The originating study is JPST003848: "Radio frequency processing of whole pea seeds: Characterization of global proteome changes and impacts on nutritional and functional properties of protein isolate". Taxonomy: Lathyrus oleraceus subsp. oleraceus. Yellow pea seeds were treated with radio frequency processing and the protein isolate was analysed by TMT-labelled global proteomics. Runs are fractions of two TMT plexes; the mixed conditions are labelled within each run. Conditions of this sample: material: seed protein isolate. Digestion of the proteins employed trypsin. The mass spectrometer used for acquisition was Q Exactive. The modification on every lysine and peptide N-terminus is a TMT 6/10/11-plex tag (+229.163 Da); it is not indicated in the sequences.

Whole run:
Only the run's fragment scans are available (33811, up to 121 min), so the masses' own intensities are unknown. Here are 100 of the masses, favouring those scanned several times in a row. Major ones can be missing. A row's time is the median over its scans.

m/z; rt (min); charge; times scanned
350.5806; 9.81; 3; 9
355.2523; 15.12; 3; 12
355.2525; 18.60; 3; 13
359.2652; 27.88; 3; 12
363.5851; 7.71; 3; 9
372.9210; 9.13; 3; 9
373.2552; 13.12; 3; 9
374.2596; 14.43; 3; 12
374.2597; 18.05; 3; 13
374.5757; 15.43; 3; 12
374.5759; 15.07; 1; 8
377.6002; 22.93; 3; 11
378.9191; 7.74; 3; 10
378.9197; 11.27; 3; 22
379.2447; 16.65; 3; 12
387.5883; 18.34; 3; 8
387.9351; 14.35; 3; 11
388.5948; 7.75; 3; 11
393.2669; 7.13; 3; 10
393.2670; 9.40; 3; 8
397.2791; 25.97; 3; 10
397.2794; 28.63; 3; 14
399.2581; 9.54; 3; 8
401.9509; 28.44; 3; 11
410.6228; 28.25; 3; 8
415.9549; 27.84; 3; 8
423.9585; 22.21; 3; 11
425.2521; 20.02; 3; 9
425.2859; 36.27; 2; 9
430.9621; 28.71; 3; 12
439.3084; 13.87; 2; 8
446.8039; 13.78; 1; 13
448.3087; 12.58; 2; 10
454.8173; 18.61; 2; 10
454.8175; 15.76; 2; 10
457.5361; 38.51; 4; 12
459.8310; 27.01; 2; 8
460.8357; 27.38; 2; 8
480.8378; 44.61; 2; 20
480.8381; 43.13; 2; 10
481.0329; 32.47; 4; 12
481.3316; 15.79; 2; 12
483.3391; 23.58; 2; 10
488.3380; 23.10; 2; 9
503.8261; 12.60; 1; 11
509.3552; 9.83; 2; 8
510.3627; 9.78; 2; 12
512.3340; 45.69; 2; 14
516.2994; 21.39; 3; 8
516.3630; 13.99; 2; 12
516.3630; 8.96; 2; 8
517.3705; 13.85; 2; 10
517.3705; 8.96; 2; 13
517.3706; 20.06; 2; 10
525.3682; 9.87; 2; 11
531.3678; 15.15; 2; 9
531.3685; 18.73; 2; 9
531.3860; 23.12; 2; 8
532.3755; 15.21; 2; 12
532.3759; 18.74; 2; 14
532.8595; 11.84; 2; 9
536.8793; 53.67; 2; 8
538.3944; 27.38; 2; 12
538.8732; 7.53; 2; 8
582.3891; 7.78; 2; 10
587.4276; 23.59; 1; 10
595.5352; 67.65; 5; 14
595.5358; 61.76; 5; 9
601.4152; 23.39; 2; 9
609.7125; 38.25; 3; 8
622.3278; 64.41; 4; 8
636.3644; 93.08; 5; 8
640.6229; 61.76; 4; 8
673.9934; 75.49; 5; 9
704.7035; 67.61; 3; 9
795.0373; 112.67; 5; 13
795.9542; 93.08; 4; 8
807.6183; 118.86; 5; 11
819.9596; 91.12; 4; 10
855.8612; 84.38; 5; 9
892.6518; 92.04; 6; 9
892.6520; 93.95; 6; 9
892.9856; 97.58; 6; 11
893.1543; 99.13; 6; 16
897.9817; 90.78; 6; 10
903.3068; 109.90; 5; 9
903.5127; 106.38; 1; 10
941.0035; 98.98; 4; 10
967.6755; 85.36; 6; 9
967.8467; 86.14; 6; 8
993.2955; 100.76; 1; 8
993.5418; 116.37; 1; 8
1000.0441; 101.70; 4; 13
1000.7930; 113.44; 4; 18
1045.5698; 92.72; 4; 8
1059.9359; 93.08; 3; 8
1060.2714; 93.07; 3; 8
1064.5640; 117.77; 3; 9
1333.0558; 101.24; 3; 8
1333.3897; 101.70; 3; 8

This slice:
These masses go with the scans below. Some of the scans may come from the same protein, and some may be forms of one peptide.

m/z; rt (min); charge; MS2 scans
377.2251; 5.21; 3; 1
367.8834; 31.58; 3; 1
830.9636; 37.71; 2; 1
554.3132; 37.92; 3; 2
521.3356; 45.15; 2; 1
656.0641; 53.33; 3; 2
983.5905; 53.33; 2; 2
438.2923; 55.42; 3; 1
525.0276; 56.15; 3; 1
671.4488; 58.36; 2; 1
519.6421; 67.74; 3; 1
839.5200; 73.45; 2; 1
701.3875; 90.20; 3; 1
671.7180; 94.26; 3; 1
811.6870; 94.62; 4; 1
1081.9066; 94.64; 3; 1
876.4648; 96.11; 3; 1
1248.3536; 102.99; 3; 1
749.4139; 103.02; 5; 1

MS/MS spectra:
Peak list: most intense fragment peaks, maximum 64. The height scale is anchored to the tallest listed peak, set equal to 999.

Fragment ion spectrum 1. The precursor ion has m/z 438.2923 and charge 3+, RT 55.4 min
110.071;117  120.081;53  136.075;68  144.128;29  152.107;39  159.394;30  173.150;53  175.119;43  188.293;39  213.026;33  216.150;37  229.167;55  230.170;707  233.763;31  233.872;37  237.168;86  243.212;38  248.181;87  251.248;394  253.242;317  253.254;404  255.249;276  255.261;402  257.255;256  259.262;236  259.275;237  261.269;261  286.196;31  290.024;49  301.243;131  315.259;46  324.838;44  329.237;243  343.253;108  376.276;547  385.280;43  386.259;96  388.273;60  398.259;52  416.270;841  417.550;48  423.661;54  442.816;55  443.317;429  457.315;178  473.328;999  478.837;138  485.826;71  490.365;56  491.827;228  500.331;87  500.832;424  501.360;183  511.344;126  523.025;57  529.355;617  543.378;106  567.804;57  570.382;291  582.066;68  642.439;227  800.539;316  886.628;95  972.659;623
Ranking:
1. VSILTPPK - 0.99
From: D-2-hydroxyglutarate dehydrogenase (KIW84_024547, A0A9D5BCG0)
Fragment assignments: tag ion = 230.17, y2++ = 237.17, a1 = 301.24, b1 = 329.24, y1 = 376.28, a2 = 388.27, b2-H2O = 398.26, b2 = 416.27, y2 = 473.33, a3 = 501.36, b3-H2O = 511.34, b3 = 529.36, y3 = 570.38, b4 = 642.44

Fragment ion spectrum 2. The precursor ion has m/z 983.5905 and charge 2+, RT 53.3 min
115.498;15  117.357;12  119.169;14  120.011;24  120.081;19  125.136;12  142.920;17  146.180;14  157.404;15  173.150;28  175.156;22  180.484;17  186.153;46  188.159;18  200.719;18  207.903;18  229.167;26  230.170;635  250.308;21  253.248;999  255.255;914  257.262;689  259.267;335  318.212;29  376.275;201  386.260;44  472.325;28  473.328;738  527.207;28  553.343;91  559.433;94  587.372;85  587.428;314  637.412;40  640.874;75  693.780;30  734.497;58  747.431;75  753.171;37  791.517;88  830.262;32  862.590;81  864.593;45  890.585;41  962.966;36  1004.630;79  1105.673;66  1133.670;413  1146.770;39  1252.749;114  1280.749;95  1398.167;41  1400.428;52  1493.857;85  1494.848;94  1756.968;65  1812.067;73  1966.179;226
Ranking:
1. KFGVNEFVNPK - 0.99
From: Alcohol dehydrogenase 1 (P12886)
Fragment assignments: F immonium = 120.08, tag ion = 230.17, y1 = 376.28, y2 = 473.33, a1 = 559.43, y3 = 587.37, b1 = 587.43, b7++ = 640.87, b2 = 734.50, b9++ = 747.43, b3 = 791.52, a4 = 862.59, b4 = 890.59, b5 = 1004.63, a6 = 1105.67, b6 = 1133.67, a7 = 1252.75, b7 = 1280.75, b9 = 1493.86, b9 isotope = 1494.85, parent = 1966.18

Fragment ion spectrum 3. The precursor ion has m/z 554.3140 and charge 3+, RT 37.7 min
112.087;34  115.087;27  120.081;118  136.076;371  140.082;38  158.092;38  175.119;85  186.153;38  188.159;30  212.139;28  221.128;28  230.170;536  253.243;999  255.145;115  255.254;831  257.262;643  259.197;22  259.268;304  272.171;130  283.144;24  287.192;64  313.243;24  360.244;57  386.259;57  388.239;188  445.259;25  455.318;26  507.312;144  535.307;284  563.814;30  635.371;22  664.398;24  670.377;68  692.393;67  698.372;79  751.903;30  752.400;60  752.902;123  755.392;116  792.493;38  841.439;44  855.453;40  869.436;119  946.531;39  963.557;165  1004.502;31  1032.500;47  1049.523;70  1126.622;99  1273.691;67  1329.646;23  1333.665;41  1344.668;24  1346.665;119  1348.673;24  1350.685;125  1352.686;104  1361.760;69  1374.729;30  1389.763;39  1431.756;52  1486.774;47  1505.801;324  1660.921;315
Ranking:
1. GTFYGNYKPR - 0.99
From: Alcohol dehydrogenase 1 (P12886)
Fragment assignments: R-NH3 immonium = 112.09, F immonium = 120.08, Y immonium = 136.08, y1-NH3 = 158.09, y1 = 175.12, tag ion = 230.17, y2-NH3 = 255.15, a1 = 259.20, y2 = 272.17, b1 = 287.19, a2 = 360.24, b2 = 388.24, y5-NH3++ = 445.26, a3 = 507.31, b3 = 535.31, y7++ = 563.81, internal NYK = 635.37, a4 = 670.38, internal GNYK = 692.39, b4 = 698.37, b5 = 755.39, y4 = 792.49, a6 = 841.44, b6 = 869.44, y6-NH3 = 946.53, y6 = 963.56, a7 = 1004.50, b7 = 1032.50, y7 = 1126.62, y8 = 1273.69, a8 = 1361.76, y9 = 1374.73, b8 = 1389.76, parent = 1660.92

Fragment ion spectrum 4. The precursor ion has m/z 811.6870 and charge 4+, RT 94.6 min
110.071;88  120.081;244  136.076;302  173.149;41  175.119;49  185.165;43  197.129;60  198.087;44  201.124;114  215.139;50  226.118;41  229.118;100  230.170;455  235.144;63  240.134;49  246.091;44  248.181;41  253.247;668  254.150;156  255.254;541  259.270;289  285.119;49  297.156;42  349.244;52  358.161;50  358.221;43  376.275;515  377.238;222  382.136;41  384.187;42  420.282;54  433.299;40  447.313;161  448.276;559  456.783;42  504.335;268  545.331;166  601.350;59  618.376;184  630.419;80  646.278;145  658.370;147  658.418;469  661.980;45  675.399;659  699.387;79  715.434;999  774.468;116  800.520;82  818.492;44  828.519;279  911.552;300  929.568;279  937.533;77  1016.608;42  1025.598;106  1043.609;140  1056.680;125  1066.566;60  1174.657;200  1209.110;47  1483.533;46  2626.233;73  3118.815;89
Ranking:
1. FAPIGLTNMFNSGGTVIDLEYVGNGAK - 0.99
From: Stachyose synthase (STS1, Q93XK2)
Fragment assignments: F immonium = 120.08, Y immonium = 136.08, internal LT-H2O = 197.13, internal TV = 201.12, internal LT = 215.14, internal ID = 229.12, tag ion = 230.17, internal NM = 246.09, a1 = 349.24, internal DLE = 358.16, y1 = 376.28, b1 = 377.24, a2 = 420.28, y2 = 447.31, b2 = 448.28, y3 = 504.34, b3 = 545.33, y4-NH3 = 601.35, y4 = 618.38, a4 = 630.42, y5-NH3 = 658.37, b4 = 658.42, y5 = 675.40, b5 = 715.43, y6 = 774.47, a6 = 800.52, b6 = 828.52, b7-H2O = 911.55, b7 = 929.57, y7 = 937.53, b8-H2O = 1025.60, b8 = 1043.61, y8 = 1066.57, b9 = 1174.66

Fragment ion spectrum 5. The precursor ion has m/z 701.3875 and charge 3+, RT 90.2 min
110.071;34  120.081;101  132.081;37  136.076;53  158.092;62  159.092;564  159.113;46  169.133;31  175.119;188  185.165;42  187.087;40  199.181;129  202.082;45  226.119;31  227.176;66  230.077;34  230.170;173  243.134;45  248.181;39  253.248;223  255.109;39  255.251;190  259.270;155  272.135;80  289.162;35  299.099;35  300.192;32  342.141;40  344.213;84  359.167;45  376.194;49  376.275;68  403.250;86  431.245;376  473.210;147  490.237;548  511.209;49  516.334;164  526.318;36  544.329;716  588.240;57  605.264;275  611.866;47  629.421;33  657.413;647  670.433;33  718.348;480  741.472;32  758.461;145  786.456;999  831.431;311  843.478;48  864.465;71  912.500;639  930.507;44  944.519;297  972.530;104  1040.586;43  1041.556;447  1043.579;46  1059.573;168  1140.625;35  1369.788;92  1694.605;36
Ranking:
1. NSILEWSVLLIDNSNR - 0.99
From: Coatomer subunit delta (KIW84_032102, A0A9D4XU18)
Fragment assignments: y1-NH3 = 158.09, W immonium = 159.09, y1 = 175.12, internal IL-CO = 199.18, internal NS = 202.08, internal IL = 227.18, internal DN = 230.08, tag ion = 230.17, internal LE = 243.13, y2-NH3 = 272.14, y2 = 289.16, internal SVL = 300.19, b1 = 344.21, y3-NH3 = 359.17, y3 = 376.19, a2 = 403.25, b2 = 431.25, y4-NH3 = 473.21, y4 = 490.24, a3 = 516.33, b3-H2O = 526.32, b3 = 544.33, y5-NH3 = 588.24, y5 = 605.26, a4 = 629.42, b4 = 657.41, y6 = 718.35, a5 = 758.46, b5 = 786.46, y7 = 831.43, y8 = 944.52, b6 = 972.53, b7-H2O = 1041.56, y9 = 1043.58, b7 = 1059.57, b8-H2O = 1140.63

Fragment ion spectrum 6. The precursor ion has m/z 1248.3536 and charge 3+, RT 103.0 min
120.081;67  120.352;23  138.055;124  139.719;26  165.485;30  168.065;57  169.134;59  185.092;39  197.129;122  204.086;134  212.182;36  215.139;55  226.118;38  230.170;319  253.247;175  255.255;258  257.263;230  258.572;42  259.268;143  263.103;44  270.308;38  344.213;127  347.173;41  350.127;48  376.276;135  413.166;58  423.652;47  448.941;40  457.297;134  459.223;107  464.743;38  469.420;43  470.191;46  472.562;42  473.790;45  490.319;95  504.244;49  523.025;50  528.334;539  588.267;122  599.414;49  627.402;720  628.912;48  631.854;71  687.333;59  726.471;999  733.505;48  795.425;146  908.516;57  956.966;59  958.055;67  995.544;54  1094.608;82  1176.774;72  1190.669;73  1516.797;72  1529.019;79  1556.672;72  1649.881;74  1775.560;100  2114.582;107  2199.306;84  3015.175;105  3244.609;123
Ranking:
1. NLAVVPQGGNTGLVGGSVPVFDEVIVSLSSMNK - 0.90
From: D-2-hydroxyglutarate dehydrogenase (KIW84_024547, A0A9D5BCG0)
Fragment assignments: F immonium = 120.08, internal VP-CO = 169.13, internal VP = 197.13, internal PQ = 226.12, tag ion = 230.17, internal FD = 263.10, b1 = 344.21, y1 = 376.28, b2 = 457.30, internal PVFD = 459.22, y2 = 490.32, b3 = 528.33, internal PVFDE = 588.27, b4 = 627.40, internal PVFDEV = 687.33, b5 = 726.47, y5 = 795.43, y6 = 908.52, y7 = 995.54, y8 = 1094.61, y9-NH3 = 1190.67

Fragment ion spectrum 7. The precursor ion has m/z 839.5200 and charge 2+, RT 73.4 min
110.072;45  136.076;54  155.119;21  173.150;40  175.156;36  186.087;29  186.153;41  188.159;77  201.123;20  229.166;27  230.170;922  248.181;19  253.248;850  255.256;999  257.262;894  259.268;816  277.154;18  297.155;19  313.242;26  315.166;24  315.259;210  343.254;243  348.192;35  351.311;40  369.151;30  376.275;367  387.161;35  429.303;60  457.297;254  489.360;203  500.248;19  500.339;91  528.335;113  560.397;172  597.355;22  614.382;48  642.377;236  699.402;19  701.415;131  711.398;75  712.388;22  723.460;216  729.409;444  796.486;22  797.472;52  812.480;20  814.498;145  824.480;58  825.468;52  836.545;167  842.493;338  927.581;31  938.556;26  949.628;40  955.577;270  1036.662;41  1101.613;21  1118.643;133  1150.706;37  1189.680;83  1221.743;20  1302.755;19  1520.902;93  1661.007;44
Ranking:
1. VQRWRYALK - 0.99
From: TIR domain-containing protein (KIW84_045759, A0A9D4XP11)
Fragment assignments: Y immonium = 136.08, tag ion = 230.17, y1 = 376.28, a2 = 429.30, b2 = 457.30, y2 = 489.36, y3 = 560.40, y4 = 723.46, a5 = 927.58, b5-NH3 = 938.56, b5 = 955.58, b6-NH3 = 1101.61, b6 = 1118.64, b7 = 1189.68, y7 = 1221.74, b8 = 1302.76

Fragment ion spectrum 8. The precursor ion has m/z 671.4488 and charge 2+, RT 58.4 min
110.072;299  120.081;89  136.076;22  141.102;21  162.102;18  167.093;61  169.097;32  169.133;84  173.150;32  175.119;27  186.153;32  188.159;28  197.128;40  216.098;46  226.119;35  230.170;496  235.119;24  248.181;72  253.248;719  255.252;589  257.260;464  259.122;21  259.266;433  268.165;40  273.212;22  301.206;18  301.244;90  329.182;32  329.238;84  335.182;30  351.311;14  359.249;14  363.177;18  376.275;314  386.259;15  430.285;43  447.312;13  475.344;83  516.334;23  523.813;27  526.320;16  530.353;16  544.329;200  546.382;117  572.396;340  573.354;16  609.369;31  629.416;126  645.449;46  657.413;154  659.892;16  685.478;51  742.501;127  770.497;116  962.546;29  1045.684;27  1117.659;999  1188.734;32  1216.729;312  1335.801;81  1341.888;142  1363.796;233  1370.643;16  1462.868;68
Ranking:
1. VTNIIPVK - 0.99
From: a variant or close relative of Coatomer subunit delta (KIW84_032102, A0A9D4XU18)
Fragment assignments: tag ion = 230.17, a1 = 301.24, b1 = 329.24, y1-NH3 = 359.25, y1 = 376.28, b2 = 430.29, y2 = 475.34, a3 = 516.33, b3-H2O = 526.32, b3 = 544.33, y3 = 572.40, a4 = 629.42, b4 = 657.41, y4 = 685.48, a5 = 742.50, b5 = 770.50, parent = 1341.89

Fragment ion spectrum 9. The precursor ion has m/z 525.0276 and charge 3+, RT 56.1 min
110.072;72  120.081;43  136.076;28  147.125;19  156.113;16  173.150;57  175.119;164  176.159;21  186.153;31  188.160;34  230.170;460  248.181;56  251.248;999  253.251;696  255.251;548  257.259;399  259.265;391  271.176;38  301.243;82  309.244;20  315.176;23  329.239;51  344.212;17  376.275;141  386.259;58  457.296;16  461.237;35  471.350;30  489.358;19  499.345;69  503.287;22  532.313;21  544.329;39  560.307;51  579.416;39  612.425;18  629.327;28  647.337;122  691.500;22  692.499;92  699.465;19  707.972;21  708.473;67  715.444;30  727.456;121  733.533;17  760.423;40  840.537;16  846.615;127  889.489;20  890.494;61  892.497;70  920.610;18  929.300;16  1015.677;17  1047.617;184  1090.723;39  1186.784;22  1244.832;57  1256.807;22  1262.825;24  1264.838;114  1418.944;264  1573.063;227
Ranking:
1. VGLLDIKK - 0.90
From: Late embryogenesis abundant protein ECP63-like domain-containing protein (KIW84_062107, A0A9D5A5D8)
Fragment assignments: tag ion = 230.17, a1 = 301.24, b1 = 329.24, y1 = 376.28, b2 = 386.26, a3 = 471.35, b3 = 499.35, b4 = 612.43, b5 = 727.46, y2 = 733.53, b6 = 840.54, y3 = 846.62, y7 = 1244.83, parent = 1573.06

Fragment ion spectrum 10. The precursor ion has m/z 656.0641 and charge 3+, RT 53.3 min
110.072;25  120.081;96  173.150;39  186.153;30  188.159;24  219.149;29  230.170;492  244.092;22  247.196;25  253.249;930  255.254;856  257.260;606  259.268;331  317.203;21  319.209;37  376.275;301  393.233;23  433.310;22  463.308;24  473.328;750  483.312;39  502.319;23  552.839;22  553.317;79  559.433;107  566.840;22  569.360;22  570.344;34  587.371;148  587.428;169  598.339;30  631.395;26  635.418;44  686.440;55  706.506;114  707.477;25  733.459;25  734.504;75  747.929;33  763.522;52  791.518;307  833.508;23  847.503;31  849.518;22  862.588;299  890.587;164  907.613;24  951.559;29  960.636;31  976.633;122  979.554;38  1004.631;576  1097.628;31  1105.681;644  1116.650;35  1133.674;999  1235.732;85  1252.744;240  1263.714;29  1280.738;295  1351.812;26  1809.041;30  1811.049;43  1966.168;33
The same neutral mass as scan 2, in a different charge state and at about the same time. The peaks in common include scan 2's b3, b4, b5, b6, b7, y1, y2 and y3.
Ranking:
1. KFGVNEFVNPK - 0.99
From: Alcohol dehydrogenase 1 (P12886)
Fragment assignments: F immonium = 120.08, tag ion = 230.17, internal NE = 244.09, y1 = 376.28, y2 = 473.33, a1 = 559.43, y3-H2O = 569.36, y3-NH3 = 570.34, y3 = 587.37, b1 = 587.43, y4 = 686.44, a2 = 706.51, a3 = 763.52, b3 = 791.52, y5 = 833.51, a4 = 862.59, b4 = 890.59, a5 = 976.63, b5 = 1004.63, a6 = 1105.68, b6-NH3 = 1116.65, b6 = 1133.67, a7 = 1252.74, b7-NH3 = 1263.71, b7 = 1280.74, parent = 1966.17

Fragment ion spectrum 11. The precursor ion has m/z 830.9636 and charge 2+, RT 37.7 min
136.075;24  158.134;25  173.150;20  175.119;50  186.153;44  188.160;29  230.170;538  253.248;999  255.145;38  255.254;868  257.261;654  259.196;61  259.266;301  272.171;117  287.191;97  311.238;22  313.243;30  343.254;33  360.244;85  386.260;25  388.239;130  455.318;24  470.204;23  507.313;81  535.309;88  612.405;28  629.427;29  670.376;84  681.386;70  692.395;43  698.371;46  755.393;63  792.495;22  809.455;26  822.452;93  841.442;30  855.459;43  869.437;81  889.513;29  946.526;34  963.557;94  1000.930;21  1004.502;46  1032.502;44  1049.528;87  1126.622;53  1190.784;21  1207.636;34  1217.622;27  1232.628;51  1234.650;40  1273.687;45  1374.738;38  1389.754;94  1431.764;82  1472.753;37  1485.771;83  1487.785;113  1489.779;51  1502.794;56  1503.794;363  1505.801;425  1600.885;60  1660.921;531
Same neutral mass as scan 3, at another charge and at about the same time. Recurring here: that scan's b8, y1, y2, y4, y6, y7, y8 and y9.
Ranking:
1. GTFYGNYKPR - 0.99
From: Alcohol dehydrogenase 1 (P12886)
Fragment assignments: Y immonium = 136.08, y1 = 175.12, tag ion = 230.17, y2-NH3 = 255.15, a1 = 259.20, y2 = 272.17, b1 = 287.19, a2 = 360.24, b2 = 388.24, a3 = 507.31, b3 = 535.31, y3-NH3 = 612.41, y3 = 629.43, a4 = 670.38, internal GNYK = 692.40, b4 = 698.37, b5 = 755.39, y4 = 792.50, parent-NH3++ = 822.45, a6 = 841.44, b6 = 869.44, y5-NH3 = 889.51, y6-NH3 = 946.53, y6 = 963.56, a7 = 1004.50, b7 = 1032.50, y7 = 1126.62, y8 = 1273.69, y9 = 1374.74, b8 = 1389.75, parent = 1660.92

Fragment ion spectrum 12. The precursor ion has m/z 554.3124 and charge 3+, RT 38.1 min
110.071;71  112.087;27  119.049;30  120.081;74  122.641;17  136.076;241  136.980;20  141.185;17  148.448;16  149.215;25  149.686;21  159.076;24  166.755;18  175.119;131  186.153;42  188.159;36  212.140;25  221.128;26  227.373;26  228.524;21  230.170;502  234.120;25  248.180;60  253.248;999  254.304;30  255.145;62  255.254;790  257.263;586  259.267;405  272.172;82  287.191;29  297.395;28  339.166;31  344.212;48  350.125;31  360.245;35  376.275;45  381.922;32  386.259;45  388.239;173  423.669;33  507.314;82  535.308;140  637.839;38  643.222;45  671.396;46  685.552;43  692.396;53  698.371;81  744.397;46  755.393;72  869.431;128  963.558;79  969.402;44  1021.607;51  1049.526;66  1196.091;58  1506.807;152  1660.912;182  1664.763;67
Same neutral mass as scan 11, in a different charge state and at about the same time. Recurring here: that scan's b2, b3, b4, b5, b6, y1, y2 and y6.
Ranking:
1. GTFYGNYKPR - 0.99
From: Alcohol dehydrogenase 1 (P12886)
Fragment assignments: R-NH3 immonium = 112.09, F immonium = 120.08, Y immonium = 136.08, y1 = 175.12, tag ion = 230.17, y2-NH3 = 255.15, y2 = 272.17, b1 = 287.19, a2 = 360.25, b2 = 388.24, a3 = 507.31, b3 = 535.31, internal GNYK = 692.40, b4 = 698.37, b5 = 755.39, b6 = 869.43, y6 = 963.56, parent = 1660.91

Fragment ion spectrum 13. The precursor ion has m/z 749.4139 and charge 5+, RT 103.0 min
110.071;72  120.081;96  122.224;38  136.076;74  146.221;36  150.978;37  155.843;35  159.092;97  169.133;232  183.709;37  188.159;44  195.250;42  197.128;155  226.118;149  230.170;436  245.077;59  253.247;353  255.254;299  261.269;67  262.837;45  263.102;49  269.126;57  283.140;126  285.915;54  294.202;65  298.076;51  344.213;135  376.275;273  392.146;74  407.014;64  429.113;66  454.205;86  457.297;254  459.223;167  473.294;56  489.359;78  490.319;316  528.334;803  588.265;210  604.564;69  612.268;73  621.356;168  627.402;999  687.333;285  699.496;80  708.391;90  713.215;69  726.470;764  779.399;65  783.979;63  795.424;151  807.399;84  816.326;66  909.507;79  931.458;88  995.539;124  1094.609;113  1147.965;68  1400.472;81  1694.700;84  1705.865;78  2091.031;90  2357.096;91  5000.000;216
Same neutral mass as scan 6, at another charge and at about the same time. The peaks in common include scan 6's b3, b4, b5, y1, y2, y5, y7 and y8.
Ranking:
1. NLAVVPQGGNTGLVGGSVPVFDEVIVSLSSMNK - 0.90
From: D-2-hydroxyglutarate dehydrogenase (KIW84_024547, A0A9D5BCG0)
Fragment assignments: F immonium = 120.08, internal VP-CO = 169.13, internal VP = 197.13, internal PQ = 226.12, tag ion = 230.17, internal DE = 245.08, internal FD = 263.10, internal PQG = 283.14, b1 = 344.21, y1 = 376.28, internal FDE = 392.15, internal PQGGN = 454.21, b2 = 457.30, internal PVFD = 459.22, y2-NH3 = 473.29, y2 = 490.32, b3 = 528.33, internal PVFDE = 588.27, y3 = 621.36, b4 = 627.40, internal PVFDEV = 687.33, y4 = 708.39, b5 = 726.47, y5 = 795.42, y7 = 995.54, y8 = 1094.61

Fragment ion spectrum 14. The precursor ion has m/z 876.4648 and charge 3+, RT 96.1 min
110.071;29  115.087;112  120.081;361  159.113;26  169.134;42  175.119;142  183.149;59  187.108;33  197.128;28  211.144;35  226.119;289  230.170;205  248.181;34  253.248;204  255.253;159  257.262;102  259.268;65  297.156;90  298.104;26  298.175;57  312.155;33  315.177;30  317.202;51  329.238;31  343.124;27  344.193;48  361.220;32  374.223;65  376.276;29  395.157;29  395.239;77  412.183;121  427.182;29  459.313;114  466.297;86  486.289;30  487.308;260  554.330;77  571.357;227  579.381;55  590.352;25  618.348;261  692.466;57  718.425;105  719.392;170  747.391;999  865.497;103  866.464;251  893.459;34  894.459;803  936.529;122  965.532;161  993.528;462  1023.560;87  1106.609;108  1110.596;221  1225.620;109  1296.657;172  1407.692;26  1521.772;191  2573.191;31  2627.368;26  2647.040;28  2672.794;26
Ranking:
1. SGLMEFVIPQADSSAFFPISVR - 0.99
From: Coatomer subunit delta (KIW84_032102, A0A9D4XU18)
Fragment assignments: F immonium = 120.08, internal SV-CO = 159.11, y1 = 175.12, internal IP-CO = 183.15, internal SV = 187.11, internal IP = 211.14, internal PQ = 226.12, tag ion = 230.17, internal PQA = 297.16, internal PIS = 298.18, b1 = 317.20, y3-NH3 = 344.19, y3 = 361.22, b2 = 374.22, internal PQAD = 412.18, a3 = 459.31, b3 = 487.31, y5-NH3 = 554.33, y5 = 571.36, a4 = 590.35, b4 = 618.35, y6 = 718.43, a5 = 719.39, b5 = 747.39, y7 = 865.50, a6 = 866.46, b6 = 894.46, y8 = 936.53, a7 = 965.53, b7 = 993.53, y9 = 1023.56, b8 = 1106.61, y10 = 1110.60, y11 = 1225.62, y12 = 1296.66, y13-NH3 = 1407.69, y14 = 1521.77, parent = 2627.37

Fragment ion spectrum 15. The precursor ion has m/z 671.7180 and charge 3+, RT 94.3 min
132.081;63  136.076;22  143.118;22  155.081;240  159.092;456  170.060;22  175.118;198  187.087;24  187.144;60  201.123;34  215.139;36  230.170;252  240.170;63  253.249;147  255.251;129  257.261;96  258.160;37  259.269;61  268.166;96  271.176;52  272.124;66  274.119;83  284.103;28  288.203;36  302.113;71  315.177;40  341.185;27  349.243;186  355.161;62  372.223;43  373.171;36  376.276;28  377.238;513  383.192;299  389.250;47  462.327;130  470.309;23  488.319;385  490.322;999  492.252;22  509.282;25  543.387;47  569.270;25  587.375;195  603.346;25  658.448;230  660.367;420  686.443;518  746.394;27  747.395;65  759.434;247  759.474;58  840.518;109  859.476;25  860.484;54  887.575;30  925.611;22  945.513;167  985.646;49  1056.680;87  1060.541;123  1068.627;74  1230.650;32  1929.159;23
Ranking:
1. FLPVPGIDWVGDVTIR - 0.99
From: Uncharacterized protein (KIW84_040507, A0A9D5AQX0)
Fragment assignments: internal PG = 155.08, W immonium = 159.09, y1 = 175.12, internal TI-CO = 187.14, internal VT = 201.12, internal TI = 215.14, tag ion = 230.17, internal PGI = 268.17, y2-NH3 = 271.18, internal VGD = 272.12, internal DW-CO = 274.12, y2 = 288.20, internal DW = 302.11, a1 = 349.24, y3-NH3 = 372.22, internal GDVT = 373.17, b1 = 377.24, internal PGID = 383.19, y3 = 389.25, a2 = 462.33, y4-H2O = 470.31, y4 = 488.32, b2 = 490.32, internal PGIDW = 569.27, b3 = 587.38, y5 = 603.35, a4 = 658.45, y6 = 660.37, b4 = 686.44, y7 = 759.43, b6 = 840.52, y8 = 945.51, y9 = 1060.54, b8 = 1068.63, y11 = 1230.65

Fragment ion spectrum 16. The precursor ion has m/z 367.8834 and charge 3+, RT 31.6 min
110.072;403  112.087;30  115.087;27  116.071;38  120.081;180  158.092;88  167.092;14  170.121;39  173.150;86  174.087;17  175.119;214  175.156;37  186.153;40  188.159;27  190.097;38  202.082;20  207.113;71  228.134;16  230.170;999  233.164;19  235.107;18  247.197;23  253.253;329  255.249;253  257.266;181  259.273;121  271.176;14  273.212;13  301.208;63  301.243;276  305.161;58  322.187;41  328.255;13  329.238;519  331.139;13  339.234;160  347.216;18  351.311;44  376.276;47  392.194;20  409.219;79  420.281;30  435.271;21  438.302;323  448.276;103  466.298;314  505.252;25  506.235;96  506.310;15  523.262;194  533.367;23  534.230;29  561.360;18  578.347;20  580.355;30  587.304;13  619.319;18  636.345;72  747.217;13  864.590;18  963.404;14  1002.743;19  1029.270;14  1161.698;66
Ranking:
1. VHLNSFR - 0.99
From: Stachyose synthase (STS1, Q93XK2)
Fragment assignments: H immonium = 110.07, R-NH3 immonium = 112.09, F immonium = 120.08, y1-NH3 = 158.09, internal NS-CO = 174.09, y1 = 175.12, internal NS = 202.08, internal SF-CO = 207.11, internal LN = 228.13, tag ion = 230.17, internal SF = 235.11, a1 = 301.24, y2-NH3 = 305.16, y2 = 322.19, b1 = 329.24, b4++ = 347.22, y3-NH3 = 392.19, y3 = 409.22, a2 = 438.30, b2 = 466.30, y4-H2O = 505.25, y4-NH3 = 506.24, y4 = 523.26, y5-NH3 = 619.32, y5 = 636.35

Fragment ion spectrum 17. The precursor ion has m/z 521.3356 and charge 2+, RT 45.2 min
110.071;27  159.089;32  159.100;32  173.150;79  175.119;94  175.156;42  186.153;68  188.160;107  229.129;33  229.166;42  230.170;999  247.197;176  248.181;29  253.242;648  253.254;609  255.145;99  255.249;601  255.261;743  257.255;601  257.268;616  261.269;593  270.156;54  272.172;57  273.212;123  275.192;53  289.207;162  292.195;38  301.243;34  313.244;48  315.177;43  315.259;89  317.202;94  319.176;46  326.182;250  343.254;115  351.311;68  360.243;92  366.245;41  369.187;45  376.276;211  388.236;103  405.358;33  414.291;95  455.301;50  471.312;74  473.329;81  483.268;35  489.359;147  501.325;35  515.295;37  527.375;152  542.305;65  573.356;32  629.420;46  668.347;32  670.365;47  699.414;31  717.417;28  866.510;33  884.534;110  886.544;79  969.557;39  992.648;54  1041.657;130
Ranking: no peptide assigned

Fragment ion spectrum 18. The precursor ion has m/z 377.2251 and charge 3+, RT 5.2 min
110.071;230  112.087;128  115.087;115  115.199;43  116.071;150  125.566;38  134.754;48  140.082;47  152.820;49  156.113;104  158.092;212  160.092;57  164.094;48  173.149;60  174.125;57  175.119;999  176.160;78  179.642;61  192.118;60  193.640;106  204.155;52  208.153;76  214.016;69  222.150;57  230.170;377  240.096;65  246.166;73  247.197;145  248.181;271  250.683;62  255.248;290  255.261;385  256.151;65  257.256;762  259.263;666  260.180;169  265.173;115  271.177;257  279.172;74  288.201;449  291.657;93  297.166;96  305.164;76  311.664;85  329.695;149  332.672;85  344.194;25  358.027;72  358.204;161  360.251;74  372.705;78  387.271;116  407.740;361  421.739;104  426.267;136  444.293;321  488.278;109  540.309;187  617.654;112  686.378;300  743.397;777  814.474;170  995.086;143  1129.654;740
Ranking:
1. RGNEGVIR - 0.99
From: Late embryogenesis abundant protein ECP63-like domain-containing protein (KIW84_062107, A0A9D5A5D8)
Fragment assignments: R-NH3 immonium = 112.09, y1-NH3 = 158.09, y1 = 175.12, b1++ = 193.64, b2++ = 222.15, tag ion = 230.17, y2-NH3 = 271.18, b3++ = 279.17, y2 = 288.20, y6++ = 344.19, y7++ = 372.71, y3 = 387.27, b6++ = 421.74, b2-NH3 = 426.27, y4 = 444.29, b3-NH3 = 540.31, b4 = 686.38, b5 = 743.40

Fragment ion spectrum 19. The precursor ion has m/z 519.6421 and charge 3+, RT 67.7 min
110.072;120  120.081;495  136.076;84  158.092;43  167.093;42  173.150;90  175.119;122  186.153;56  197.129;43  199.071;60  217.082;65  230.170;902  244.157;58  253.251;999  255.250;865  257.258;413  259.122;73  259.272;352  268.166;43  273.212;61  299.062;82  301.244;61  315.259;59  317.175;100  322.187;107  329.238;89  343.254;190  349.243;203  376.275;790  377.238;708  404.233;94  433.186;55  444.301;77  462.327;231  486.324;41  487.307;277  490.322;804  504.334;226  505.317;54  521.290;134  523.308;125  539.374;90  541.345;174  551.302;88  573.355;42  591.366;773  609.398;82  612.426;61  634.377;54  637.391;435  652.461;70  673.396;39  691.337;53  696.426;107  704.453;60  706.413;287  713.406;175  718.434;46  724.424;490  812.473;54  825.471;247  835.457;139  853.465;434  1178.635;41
Ranking:
1. FIFSEISQK - 0.99
From: ERBB-3 BINDING PROTEIN 1 (KIW84_034129, A0A9D5B4S1)
Fragment assignments: F immonium = 120.08, internal SE-H2O = 199.07, internal SE = 217.08, tag ion = 230.17, y2-NH3++ = 244.16, a1 = 349.24, y1 = 376.28, b1 = 377.24, a2 = 462.33, y2-H2O = 486.32, y2-NH3 = 487.31, b2 = 490.32, y2 = 504.33, y3-H2O = 573.36, y3 = 591.37, a3 = 609.40, b3 = 637.39, a4 = 696.43, y4 = 704.45, b4-H2O = 706.41, b4 = 724.42, a5 = 825.47, b5-H2O = 835.46, b5 = 853.47

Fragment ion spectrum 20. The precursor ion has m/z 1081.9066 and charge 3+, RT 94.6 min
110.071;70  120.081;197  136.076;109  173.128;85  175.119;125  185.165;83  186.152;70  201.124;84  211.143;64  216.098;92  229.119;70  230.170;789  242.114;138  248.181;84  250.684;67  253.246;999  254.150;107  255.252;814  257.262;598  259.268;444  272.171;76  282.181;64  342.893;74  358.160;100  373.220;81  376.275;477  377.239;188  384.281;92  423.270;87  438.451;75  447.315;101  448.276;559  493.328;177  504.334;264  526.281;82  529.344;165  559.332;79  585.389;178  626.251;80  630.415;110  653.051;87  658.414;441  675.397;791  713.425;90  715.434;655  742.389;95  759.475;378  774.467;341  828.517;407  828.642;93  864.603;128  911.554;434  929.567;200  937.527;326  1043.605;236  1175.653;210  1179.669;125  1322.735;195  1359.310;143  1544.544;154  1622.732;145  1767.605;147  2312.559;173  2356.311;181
Same neutral mass as scan 4, at another charge and at about the same time. The peaks in common include that scan's b7, b8, y1, y2, y3, y5, y6 and y7.
Ranking:
1. FAPIGLTNMFNSGGTVIDLEYVGNGAK - 0.99
From: Stachyose synthase (STS1, Q93XK2)
Fragment assignments: F immonium = 120.08, Y immonium = 136.08, internal TV-CO = 173.13, internal TV = 201.12, internal PI = 211.14, internal TN = 216.10, internal ID = 229.12, tag ion = 230.17, internal API = 282.18, internal DLE = 358.16, y1 = 376.28, b1 = 377.24, y2 = 447.32, b2 = 448.28, y3 = 504.33, a4 = 630.42, b4 = 658.41, y5 = 675.40, b5 = 715.43, y6 = 774.47, b6 = 828.52, b7-H2O = 911.55, b7 = 929.57, y7 = 937.53, b8 = 1043.61, y9 = 1179.67

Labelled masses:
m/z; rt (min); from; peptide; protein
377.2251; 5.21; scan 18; RGNEGVIR; Late embryogenesis abundant protein ECP63-like domain-containing protein (A0A9D5A5D8)
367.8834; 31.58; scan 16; VHLNSFR; STS1
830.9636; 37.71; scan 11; GTFYGNYKPR; Alcohol dehydrogenase 1 (P12886)
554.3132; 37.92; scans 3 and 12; GTFYGNYKPR; Alcohol dehydrogenase 1 (P12886)
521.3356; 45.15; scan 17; not assigned; -
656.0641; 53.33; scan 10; KFGVNEFVNPK; Alcohol dehydrogenase 1 (P12886)
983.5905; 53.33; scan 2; KFGVNEFVNPK; Alcohol dehydrogenase 1 (P12886)
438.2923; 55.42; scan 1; VSILTPPK; D-2-hydroxyglutarate dehydrogenase (A0A9D5BCG0)
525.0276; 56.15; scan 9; VGLLDIKK; Late embryogenesis abundant protein ECP63-like domain-containing protein (A0A9D5A5D8)
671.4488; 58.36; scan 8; VTNIIPVK; a variant or close relative of Coatomer subunit delta (A0A9D4XU18)
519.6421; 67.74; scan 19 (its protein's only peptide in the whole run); FIFSEISQK; ERBB-3 BINDING PROTEIN 1 (A0A9D5B4S1) (rests on one peptide)
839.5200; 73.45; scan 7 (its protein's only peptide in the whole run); VQRWRYALK; TIR domain-containing protein (A0A9D4XP11) (rests on one peptide)
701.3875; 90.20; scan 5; NSILEWSVLLIDNSNR; Coatomer subunit delta (A0A9D4XU18)
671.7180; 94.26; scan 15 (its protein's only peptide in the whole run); FLPVPGIDWVGDVTIR; Uncharacterized protein (A0A9D5AQX0) (rests on one peptide)
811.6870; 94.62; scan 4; FAPIGLTNMFNSGGTVIDLEYVGNGAK; STS1
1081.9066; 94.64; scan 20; FAPIGLTNMFNSGGTVIDLEYVGNGAK; STS1
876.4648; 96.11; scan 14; SGLMEFVIPQADSSAFFPISVR; Coatomer subunit delta (A0A9D4XU18)
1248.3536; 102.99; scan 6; NLAVVPQGGNTGLVGGSVPVFDEVIVSLSSMNK; D-2-hydroxyglutarate dehydrogenase (A0A9D5BCG0)
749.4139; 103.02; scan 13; NLAVVPQGGNTGLVGGSVPVFDEVIVSLSSMNK; D-2-hydroxyglutarate dehydrogenase (A0A9D5BCG0)

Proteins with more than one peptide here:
- Scans 1, 6 and 13: 2 peptides of D-2-hydroxyglutarate dehydrogenase (KIW84_024547, A0A9D5BCG0). These scans cover residues 179-211 and 324-331 of its 581 residues.
- Scans 2, 3, 10, 11 and 12: 2 peptides of Alcohol dehydrogenase 1 (P12886). These scans cover residues 238-248 and 320-329 of its 380 residues.
- Scans 4, 16 and 20: 2 peptides of Stachyose synthase (STS1, Q93XK2). These scans cover residues 201-207 and 770-796 of its 853 residues.
- Scans 5, 8 and 14: 3 peptides of Coatomer subunit delta (KIW84_032102, A0A9D4XU18) or of its close relatives.
- Scans 9 and 18: 2 peptides of Late embryogenesis abundant protein ECP63-like domain-containing protein (KIW84_062107, A0A9D5A5D8). These scans cover residues 320-327 and 365-372 of its 373 residues.